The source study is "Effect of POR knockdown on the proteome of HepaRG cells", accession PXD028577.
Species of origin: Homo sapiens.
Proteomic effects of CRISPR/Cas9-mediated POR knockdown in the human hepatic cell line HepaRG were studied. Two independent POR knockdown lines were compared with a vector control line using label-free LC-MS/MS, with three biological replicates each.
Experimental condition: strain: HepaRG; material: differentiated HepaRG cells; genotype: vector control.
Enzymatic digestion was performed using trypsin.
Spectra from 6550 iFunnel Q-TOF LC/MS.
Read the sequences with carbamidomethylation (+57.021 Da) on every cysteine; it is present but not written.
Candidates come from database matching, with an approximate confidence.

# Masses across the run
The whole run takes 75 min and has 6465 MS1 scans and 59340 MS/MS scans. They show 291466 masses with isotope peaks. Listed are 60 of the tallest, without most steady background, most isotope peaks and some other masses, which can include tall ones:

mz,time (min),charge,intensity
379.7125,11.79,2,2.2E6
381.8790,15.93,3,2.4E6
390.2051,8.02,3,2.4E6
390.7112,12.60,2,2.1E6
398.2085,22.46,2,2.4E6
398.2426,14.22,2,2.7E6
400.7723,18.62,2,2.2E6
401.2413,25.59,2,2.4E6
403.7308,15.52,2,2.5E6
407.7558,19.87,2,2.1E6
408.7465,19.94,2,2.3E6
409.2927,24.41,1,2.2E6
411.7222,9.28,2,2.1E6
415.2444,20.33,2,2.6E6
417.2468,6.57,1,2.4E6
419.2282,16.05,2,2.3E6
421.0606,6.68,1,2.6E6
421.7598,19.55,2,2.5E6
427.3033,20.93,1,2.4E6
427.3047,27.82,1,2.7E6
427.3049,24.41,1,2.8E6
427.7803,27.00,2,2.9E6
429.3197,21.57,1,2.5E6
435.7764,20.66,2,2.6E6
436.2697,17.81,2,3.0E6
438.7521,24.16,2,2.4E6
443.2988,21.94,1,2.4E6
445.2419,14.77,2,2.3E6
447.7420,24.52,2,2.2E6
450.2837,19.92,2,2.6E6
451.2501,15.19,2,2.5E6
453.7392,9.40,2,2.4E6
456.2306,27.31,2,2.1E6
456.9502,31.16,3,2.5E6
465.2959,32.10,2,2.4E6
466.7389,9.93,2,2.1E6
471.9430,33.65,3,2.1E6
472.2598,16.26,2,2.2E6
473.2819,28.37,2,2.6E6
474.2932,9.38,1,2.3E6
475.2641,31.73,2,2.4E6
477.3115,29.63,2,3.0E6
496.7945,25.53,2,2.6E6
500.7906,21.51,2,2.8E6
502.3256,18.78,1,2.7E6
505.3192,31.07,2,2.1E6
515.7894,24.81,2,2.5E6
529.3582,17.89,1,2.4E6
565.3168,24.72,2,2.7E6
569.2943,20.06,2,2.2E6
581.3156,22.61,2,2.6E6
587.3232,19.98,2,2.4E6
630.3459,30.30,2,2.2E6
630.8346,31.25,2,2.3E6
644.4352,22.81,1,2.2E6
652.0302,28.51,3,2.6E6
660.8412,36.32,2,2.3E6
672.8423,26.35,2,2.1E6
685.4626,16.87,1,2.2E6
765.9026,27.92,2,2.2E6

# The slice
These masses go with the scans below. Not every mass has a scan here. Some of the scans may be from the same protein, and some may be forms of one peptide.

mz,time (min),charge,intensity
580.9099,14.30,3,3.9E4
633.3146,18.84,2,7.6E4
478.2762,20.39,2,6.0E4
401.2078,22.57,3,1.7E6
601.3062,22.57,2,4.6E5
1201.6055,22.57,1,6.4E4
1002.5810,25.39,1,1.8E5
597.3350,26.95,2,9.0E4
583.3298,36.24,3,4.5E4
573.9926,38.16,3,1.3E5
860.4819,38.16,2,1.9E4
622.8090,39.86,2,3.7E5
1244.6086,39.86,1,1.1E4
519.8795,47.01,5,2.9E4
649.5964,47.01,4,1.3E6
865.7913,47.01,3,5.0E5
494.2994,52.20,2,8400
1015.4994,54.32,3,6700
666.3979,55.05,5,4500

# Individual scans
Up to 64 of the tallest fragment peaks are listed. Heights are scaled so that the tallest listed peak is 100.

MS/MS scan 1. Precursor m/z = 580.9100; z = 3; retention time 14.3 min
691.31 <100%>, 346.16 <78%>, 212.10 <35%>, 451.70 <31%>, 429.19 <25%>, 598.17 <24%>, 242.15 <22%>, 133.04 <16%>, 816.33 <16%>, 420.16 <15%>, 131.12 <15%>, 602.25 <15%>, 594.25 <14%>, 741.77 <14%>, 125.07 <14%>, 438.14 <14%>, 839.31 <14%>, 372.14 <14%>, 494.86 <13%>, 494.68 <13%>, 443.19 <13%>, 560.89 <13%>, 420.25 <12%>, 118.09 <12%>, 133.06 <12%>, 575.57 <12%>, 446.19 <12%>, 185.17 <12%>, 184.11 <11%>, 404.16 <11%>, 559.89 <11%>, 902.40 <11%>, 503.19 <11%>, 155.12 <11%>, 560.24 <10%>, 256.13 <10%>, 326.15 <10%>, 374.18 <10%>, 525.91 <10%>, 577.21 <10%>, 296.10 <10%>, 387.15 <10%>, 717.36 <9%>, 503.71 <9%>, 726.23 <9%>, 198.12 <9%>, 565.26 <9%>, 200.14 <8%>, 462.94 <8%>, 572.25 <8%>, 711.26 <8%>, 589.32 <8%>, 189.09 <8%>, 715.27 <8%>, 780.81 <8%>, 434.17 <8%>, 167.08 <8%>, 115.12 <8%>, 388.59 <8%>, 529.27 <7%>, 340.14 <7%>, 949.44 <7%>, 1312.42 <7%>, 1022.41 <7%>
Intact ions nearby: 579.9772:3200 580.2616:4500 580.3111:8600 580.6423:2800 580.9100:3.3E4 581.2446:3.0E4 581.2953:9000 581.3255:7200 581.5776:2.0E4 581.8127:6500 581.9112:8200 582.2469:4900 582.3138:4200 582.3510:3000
Peptide candidates:
  LQCYNCPNPTADCK - toss-up
Peak assignments:
  691.31 y6
  346.16 y6²⁺
  451.70 y8²⁺
  598.17 int CYNC
  242.15 b2
  133.04 imm. C(cam)
  594.25 y5
  741.77 y12-NH3²⁺
  438.14 int CYN
  839.31 b6
  443.19 y8-NH3²⁺
  404.16 y3-H2O
  902.40 y8
  374.18 a3

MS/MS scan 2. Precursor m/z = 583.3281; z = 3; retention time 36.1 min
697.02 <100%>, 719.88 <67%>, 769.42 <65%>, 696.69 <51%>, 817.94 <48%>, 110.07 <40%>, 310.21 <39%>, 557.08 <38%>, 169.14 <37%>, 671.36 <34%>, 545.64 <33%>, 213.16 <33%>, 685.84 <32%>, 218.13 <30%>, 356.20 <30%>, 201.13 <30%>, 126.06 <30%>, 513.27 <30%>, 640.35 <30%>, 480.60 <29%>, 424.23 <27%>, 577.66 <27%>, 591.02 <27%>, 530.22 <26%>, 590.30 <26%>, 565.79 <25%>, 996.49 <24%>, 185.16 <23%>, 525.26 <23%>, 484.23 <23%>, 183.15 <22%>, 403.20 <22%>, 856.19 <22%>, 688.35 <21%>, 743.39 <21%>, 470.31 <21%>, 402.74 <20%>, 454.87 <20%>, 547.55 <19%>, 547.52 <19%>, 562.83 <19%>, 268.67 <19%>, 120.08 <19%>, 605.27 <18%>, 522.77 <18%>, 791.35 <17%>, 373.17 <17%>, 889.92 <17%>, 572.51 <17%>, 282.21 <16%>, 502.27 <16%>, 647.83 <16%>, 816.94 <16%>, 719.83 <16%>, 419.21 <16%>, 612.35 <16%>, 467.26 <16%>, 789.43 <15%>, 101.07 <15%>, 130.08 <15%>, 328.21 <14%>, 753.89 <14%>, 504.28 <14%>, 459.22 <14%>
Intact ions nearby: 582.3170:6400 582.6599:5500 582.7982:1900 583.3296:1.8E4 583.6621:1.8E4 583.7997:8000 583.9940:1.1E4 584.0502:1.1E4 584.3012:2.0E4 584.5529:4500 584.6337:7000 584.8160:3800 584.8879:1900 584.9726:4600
Peptide candidates:
  LPVPPLQQSLDHYLK - very likely
Peak assignments:
  719.88 y12²⁺
  769.42 y13²⁺
  817.94 y14²⁺
  110.07 imm. H
  310.21 b3
  671.36 y11²⁺
  545.64 y14³⁺
  577.66 prec-NH3³⁺
  183.15 a2
  282.21 a3
  502.27 y8²⁺
  467.26 int PLQQ
  101.07 imm. Q
  130.08 y1-NH3

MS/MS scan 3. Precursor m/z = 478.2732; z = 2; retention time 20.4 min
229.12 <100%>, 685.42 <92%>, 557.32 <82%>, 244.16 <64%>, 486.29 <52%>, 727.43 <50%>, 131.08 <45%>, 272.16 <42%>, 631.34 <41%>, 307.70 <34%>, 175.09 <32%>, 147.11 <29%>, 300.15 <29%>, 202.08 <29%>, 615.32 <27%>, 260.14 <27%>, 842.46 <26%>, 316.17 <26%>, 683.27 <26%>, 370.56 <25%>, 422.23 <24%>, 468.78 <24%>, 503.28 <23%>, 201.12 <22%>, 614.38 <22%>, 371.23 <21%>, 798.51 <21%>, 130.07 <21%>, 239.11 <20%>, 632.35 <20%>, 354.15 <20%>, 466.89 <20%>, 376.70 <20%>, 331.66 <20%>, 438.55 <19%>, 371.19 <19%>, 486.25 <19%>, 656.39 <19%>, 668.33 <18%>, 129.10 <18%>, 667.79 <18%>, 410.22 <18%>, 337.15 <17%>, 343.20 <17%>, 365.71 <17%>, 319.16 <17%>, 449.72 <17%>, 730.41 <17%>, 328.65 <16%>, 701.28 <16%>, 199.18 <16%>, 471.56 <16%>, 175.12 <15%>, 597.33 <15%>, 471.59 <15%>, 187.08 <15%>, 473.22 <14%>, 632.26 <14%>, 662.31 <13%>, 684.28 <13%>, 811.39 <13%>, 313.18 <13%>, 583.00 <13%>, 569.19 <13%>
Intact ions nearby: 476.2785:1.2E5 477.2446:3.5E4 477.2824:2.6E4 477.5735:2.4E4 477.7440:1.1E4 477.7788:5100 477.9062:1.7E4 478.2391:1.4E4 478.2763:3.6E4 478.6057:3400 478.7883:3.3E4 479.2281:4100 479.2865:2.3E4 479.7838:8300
Peptide candidates:
  IDAVAPLEK - very likely
Peak assignments:
  229.12 b2
  557.32 y5
  486.29 y4
  727.43 y7
  272.16 a3
  147.11 y1
  300.15 b3
  842.46 y8
  201.12 a2
  371.23 y3-H2O
  656.39 y6

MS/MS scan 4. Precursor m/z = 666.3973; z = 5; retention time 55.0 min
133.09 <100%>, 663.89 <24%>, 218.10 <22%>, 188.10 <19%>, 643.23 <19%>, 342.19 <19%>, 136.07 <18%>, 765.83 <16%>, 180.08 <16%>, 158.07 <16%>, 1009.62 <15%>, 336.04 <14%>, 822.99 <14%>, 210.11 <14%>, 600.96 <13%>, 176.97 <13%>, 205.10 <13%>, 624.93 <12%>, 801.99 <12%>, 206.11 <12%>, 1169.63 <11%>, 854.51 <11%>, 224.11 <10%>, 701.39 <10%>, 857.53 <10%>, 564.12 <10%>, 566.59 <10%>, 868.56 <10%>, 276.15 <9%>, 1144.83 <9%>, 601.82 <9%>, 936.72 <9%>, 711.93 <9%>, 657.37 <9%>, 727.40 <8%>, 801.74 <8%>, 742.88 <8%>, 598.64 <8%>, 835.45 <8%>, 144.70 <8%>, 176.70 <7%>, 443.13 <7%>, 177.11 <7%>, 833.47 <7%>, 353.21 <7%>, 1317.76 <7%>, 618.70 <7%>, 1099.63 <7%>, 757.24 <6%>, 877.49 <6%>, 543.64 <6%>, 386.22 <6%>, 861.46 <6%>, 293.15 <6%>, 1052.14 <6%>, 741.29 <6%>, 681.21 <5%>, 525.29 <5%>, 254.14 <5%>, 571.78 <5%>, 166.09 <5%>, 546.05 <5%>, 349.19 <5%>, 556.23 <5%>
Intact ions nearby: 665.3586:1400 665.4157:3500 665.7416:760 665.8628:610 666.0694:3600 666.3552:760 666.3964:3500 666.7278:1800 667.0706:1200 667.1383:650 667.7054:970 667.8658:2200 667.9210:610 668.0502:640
Peptide candidates: unknown

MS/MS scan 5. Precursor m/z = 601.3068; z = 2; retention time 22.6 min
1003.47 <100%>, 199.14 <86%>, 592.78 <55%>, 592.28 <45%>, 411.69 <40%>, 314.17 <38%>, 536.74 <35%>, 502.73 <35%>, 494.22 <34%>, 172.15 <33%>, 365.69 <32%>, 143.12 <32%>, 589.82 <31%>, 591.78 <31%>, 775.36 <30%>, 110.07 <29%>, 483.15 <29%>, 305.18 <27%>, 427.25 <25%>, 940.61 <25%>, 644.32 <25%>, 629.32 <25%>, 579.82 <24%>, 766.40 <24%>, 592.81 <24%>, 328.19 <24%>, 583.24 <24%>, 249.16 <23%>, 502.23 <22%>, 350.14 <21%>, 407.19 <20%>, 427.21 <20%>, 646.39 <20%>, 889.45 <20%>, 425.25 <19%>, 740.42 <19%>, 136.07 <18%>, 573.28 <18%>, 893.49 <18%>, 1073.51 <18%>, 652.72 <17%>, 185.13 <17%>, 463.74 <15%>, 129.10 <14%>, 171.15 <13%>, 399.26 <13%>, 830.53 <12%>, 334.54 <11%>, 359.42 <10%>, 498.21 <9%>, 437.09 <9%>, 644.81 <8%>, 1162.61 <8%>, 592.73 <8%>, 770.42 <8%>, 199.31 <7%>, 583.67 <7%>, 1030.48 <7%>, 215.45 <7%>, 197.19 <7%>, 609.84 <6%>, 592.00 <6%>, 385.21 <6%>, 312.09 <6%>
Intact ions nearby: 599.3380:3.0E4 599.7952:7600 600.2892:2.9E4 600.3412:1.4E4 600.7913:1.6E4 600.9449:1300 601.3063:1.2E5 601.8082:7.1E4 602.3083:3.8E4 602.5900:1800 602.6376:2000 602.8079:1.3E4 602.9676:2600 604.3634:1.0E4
Peptide candidates:
  VVDLMAHMASK - near certain
Peak assignments:
  1003.47 y9
  199.14 b2
  592.78 prec-NH3²⁺
  314.17 b3
  775.36 y7
  110.07 imm. H
  305.18 y3
  427.25 b4
  644.32 y6
  629.32 b6
  766.40 b7
  502.23 y9²⁺
  573.28 y5
  171.15 a2
  399.26 a4

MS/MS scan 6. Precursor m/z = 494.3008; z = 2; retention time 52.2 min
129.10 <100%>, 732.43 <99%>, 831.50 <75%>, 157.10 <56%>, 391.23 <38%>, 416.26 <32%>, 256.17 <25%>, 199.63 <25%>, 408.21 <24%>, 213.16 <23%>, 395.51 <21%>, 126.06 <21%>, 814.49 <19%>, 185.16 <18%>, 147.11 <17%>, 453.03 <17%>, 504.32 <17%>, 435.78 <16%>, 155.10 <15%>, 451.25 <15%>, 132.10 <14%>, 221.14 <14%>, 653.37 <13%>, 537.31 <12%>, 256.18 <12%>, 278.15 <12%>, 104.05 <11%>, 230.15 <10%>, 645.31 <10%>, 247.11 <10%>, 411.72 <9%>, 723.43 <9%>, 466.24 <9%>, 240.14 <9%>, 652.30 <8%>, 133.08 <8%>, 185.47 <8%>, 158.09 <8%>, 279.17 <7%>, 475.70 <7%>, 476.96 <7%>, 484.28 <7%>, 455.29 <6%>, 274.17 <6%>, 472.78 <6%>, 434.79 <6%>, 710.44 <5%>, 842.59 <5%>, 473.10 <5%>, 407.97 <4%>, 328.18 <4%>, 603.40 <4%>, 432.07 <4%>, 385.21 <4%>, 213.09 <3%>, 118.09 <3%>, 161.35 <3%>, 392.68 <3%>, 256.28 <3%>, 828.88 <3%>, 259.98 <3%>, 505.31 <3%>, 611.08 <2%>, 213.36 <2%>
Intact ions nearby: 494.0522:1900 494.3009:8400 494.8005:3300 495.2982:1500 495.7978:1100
Peptide candidates:
  [Carbamyl]-IVEVLLMK - very likely
Peak assignments:
  129.10 a1
  732.43 y6
  831.50 y7
  157.10 b1
  391.23 y3
  416.26 y7²⁺
  256.17 b2
  213.16 int VL
  814.49 y7-NH3
  185.16 int VL-CO
  147.11 y1
  504.32 y4
  278.15 y2
  104.05 imm. M
  484.28 b4
  455.29 int EVLL
  710.44 b6
  328.18 int VEV
  603.40 y5
  385.21 b3

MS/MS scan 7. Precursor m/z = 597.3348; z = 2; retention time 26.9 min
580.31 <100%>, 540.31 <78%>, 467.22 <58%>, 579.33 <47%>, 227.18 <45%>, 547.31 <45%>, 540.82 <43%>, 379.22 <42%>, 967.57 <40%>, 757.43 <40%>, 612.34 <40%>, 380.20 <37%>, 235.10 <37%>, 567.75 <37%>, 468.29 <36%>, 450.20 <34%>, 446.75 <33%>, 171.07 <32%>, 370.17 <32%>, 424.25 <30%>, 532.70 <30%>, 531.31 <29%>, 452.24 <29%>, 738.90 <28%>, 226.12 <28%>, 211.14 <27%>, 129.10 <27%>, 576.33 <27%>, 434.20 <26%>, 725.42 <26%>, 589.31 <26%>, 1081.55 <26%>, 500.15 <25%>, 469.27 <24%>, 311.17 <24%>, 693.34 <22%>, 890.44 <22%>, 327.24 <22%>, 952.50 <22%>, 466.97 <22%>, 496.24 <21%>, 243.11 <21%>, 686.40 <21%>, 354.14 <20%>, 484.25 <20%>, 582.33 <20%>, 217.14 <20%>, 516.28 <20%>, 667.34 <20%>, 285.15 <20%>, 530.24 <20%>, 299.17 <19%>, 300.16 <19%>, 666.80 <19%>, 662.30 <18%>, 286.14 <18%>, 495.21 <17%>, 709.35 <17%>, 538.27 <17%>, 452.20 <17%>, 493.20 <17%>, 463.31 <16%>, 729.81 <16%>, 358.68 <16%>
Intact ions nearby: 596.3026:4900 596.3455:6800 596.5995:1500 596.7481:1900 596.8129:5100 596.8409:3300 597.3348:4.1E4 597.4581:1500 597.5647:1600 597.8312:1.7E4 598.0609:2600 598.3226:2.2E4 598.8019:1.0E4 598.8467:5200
Peptide candidates:
  [Carbamyl]-APASVLPAATPR - long shot
Peak assignments:
  540.31 y11²⁺
  612.34 y6
  370.17 b4
  531.31 y11-H2O²⁺
  725.42 y7
  582.33 b6

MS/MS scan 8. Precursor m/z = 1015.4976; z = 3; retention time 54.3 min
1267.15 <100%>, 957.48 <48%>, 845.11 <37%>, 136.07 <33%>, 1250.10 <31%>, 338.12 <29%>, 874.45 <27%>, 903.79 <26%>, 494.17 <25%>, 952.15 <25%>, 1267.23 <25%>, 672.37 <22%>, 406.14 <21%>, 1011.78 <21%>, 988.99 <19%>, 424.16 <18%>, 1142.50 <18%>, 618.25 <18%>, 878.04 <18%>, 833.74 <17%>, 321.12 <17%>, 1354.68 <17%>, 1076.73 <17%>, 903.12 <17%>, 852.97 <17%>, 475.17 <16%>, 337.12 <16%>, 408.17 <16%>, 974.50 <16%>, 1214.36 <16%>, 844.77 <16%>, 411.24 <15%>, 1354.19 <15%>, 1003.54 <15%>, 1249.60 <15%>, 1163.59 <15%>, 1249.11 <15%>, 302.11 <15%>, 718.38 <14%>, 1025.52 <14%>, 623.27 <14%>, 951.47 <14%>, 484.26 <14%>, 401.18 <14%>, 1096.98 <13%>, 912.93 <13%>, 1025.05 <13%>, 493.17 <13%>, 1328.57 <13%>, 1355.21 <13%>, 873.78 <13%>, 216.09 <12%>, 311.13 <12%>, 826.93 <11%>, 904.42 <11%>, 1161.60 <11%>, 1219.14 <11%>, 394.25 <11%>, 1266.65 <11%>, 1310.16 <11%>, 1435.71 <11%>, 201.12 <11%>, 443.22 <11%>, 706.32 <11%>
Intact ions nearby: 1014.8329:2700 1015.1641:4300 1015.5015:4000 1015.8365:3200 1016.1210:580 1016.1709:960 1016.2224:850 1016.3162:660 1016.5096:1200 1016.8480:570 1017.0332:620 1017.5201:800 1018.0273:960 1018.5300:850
Peptide candidates:
  MMYSPICLTQDEFHPFIEALLPHVR - very likely
Peak assignments:
  136.07 imm. Y
  852.97 y14²⁺
  974.50 y16²⁺
  411.24 y3
  1025.05 y17²⁺
  873.78 y22³⁺
  1161.60 y19²⁺
  1266.65 y21²⁺
  1310.16 y22²⁺
  1435.71 b24²⁺

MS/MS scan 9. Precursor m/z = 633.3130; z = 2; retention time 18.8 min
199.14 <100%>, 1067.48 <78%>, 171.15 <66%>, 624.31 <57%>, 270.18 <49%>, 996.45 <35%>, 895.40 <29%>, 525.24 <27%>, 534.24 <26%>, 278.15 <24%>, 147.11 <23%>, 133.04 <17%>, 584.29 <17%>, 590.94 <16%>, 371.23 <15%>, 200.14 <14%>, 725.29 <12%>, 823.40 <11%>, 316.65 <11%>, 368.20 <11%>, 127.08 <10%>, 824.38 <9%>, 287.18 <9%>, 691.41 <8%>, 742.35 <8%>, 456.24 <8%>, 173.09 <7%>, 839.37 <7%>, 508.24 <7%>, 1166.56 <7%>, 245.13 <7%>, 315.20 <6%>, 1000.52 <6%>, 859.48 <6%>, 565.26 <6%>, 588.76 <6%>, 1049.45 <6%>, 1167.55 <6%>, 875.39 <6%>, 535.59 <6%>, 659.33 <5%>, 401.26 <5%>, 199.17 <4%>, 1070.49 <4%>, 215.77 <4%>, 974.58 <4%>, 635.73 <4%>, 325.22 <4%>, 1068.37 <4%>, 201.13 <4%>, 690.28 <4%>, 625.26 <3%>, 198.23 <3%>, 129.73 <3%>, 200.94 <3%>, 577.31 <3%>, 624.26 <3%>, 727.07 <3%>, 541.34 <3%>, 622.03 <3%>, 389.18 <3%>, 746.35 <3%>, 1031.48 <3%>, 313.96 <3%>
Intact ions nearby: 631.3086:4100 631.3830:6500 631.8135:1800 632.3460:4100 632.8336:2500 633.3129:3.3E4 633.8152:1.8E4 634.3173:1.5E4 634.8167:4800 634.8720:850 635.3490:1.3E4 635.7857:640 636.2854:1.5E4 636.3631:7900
Peptide candidates:
  VVATGLCGTEMK - near certain
Peak assignments:
  199.14 b2
  1067.48 y10
  171.15 a2
  624.31 prec-H2O²⁺
  270.18 b3
  996.45 y9
  895.40 y8
  525.24 y10-H2O²⁺
  534.24 y10²⁺
  278.15 y2
  147.11 y1
  133.04 imm. C(cam)
  371.23 b4
  725.29 y6
  508.24 y4
  1166.56 y11
  565.26 y5
  541.34 b6
  389.18 y3-H2O

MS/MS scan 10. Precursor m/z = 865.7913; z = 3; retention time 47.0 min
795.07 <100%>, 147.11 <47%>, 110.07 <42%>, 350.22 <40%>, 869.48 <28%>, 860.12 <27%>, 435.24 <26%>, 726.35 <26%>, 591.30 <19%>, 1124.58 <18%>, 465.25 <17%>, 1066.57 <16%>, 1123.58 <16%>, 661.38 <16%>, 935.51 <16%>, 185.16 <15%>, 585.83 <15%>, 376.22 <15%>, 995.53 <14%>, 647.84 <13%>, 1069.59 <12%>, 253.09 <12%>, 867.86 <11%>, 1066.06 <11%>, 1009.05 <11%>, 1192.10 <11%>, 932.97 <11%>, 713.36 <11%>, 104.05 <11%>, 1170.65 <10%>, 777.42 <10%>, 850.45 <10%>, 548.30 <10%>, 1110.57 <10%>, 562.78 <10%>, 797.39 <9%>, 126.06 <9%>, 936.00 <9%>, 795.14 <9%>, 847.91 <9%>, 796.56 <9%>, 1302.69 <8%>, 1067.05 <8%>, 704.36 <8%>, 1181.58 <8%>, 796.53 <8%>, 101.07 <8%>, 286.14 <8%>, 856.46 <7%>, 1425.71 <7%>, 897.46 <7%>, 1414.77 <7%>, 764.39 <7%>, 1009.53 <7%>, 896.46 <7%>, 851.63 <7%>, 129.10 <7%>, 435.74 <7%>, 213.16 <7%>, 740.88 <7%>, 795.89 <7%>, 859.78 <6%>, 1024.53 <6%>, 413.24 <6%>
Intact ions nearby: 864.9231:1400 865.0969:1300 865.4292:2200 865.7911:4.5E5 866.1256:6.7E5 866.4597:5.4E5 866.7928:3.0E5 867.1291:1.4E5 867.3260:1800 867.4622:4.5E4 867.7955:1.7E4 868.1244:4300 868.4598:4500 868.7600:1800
Peptide candidates:
  VIHDNFGIVEGLMTTVHAITATQK - near certain
Peak assignments:
  795.07 y22³⁺
  147.11 y1
  110.07 imm. H
  350.22 b3
  869.48 y8
  860.12 prec-NH3³⁺
  435.24 y8²⁺
  726.35 b6
  591.30 b11²⁺
  1124.58 b10
  465.25 b4
  1066.57 b20-NH3²⁺
  1123.58 y21²⁺
  661.38 y6
  935.51 y18²⁺
  185.16 a2
  585.83 y11²⁺
  376.22 y3
  995.53 b9
  647.84 b12²⁺
  1069.59 y10
  253.09 int HD
  1066.06 y20²⁺
  1009.05 y19²⁺
  1192.10 y22²⁺
  713.36 b13²⁺
  104.05 imm. M
  1170.65 y11
  850.45 y16²⁺
  548.30 y5
  1110.57 b21²⁺
  562.78 b10²⁺
  704.36 b13-H2O²⁺
  1181.58 b11
  101.07 imm. Q
  286.14 int VEG
  1425.71 b13
  897.46 b8 13C
  1414.77 y13
  896.46 b8
  129.10 y1-H2O
  213.16 b2
  859.78 prec-H2O³⁺
  1024.53 b19²⁺

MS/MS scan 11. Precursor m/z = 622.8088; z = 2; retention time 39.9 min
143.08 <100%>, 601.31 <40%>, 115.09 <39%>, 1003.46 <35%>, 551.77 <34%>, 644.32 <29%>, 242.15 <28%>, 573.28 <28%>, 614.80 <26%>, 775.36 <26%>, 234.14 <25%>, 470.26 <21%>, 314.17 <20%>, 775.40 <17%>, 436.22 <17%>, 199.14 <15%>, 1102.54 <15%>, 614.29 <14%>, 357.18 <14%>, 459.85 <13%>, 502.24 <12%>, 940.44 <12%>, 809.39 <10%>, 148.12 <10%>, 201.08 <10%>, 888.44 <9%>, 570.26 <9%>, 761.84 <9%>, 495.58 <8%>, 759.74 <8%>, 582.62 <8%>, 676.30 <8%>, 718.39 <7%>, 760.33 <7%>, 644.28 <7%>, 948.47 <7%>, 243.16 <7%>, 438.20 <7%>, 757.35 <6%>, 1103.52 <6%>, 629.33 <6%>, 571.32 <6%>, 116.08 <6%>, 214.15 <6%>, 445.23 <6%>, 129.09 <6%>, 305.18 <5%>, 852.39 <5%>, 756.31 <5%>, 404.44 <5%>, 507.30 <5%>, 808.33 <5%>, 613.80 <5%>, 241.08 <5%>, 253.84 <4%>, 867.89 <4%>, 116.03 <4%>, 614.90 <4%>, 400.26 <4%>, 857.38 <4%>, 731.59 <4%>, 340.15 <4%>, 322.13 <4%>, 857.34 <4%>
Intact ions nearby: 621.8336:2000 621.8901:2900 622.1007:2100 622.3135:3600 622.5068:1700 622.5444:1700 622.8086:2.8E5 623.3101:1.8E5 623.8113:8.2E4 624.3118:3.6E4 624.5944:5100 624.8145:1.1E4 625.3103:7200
Relative to scan 5, this peptide measures about 43.00 Da heavier. Shared peaks include that scan's y3, y5, y6, y7, y9 and y9²⁺. Moved by the same mass: that scan's b2 to 242.15, b3 to 357.18, b4 to 470.26, b7 to 809.39.
Peptide candidates:
  [Carbamyl]-VVDLMAHMASK - very likely
Peak assignments:
  143.08 b1
  601.31 b5
  115.09 a1
  1003.46 y9
  551.77 y10²⁺
  644.32 y6
  242.15 b2
  573.28 y5
  775.36 y7
  234.14 y2
  470.26 b4
  436.22 y4
  1102.54 y10
  614.29 prec-NH3²⁺
  357.18 b3
  502.24 y9²⁺
  940.44 b8
  809.39 b7
  888.44 y8
  757.35 y7-H2O
  214.15 a2
  305.18 y3
  613.80 prec-H2O²⁺

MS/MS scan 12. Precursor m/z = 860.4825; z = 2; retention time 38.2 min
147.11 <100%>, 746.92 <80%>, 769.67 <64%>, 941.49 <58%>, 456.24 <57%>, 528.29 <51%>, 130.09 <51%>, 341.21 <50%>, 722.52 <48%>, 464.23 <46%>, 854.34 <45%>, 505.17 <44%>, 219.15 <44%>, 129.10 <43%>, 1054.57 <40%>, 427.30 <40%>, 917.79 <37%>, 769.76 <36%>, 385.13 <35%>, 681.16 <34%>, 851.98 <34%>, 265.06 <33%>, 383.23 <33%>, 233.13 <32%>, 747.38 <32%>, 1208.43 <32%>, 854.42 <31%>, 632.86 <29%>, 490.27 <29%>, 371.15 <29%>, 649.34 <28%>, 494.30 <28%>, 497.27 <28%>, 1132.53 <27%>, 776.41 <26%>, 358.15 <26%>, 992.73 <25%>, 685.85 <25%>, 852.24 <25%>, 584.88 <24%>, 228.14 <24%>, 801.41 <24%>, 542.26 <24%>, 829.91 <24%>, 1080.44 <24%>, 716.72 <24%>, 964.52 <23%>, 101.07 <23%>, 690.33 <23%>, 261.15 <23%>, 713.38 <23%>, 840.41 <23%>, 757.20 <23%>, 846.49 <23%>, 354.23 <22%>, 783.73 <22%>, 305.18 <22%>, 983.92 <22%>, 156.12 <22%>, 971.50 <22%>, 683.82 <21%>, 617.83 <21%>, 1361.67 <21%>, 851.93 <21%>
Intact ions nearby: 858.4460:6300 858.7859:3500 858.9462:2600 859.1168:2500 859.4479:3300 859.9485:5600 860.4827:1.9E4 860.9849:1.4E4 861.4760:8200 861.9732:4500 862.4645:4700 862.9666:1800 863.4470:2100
Peptide candidates:
  LNLDPLITHTLNLDK - very likely
Peak assignments:
  147.11 y1
  746.92 y13²⁺
  941.49 y8
  456.24 b4
  130.09 y1-NH3
  341.21 b3
  1054.57 y9
  851.98 prec-NH3²⁺
  632.86 y11²⁺
  649.34 b6-NH3
  228.14 b2

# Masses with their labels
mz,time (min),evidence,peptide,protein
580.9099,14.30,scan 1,LQCYNCPNPTADCK (uncertain),"CD59, if the peptide is right"
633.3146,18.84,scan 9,VVATGLCGTEMK,ADH6
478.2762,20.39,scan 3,IDAVAPLEK,ADH6
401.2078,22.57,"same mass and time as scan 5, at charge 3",VVDLMAHMASK,GAPDH
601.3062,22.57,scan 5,VVDLMAHMASK,GAPDH
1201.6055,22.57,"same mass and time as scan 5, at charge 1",VVDLMAHMASK,GAPDH
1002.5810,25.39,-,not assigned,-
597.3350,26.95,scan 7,[Carbamyl]-APASVLPAATPR (only a guess),"PRKAR2A, if the peptide is right"
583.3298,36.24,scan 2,LPVPPLQQSLDHYLK,CRAT
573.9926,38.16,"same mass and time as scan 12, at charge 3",LNLDPLITHTLNLDK,ADH6
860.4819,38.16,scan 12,LNLDPLITHTLNLDK,ADH6
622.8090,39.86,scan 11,[Carbamyl]-VVDLMAHMASK,GAPDH
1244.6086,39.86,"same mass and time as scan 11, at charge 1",[Carbamyl]-VVDLMAHMASK,GAPDH
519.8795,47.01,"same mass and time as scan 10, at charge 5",VIHDNFGIVEGLMTTVHAITATQK,GAPDH
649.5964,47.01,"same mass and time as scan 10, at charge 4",VIHDNFGIVEGLMTTVHAITATQK,GAPDH
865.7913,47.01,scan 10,VIHDNFGIVEGLMTTVHAITATQK,GAPDH
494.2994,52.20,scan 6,[Carbamyl]-IVEVLLMK,RBMX (or a close relative)
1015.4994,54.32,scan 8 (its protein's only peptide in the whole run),MMYSPICLTQDEFHPFIEALLPHVR,NFIB (rests on one peptide)
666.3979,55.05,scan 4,not assigned,-

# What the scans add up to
- Scans 3, 9 and 12: 3 peptides of Alcohol dehydrogenase 6 (ADH6, P28332). These scans cover residues 41-52, 161-169 and 341-355 of its 368 residues.
- Scans 5, 10 and 11: 2 peptides of Glyceraldehyde-3-phosphate dehydrogenase (GAPDH, P04406). These scans cover residues 163-186 and 324-334 of its 335 residues.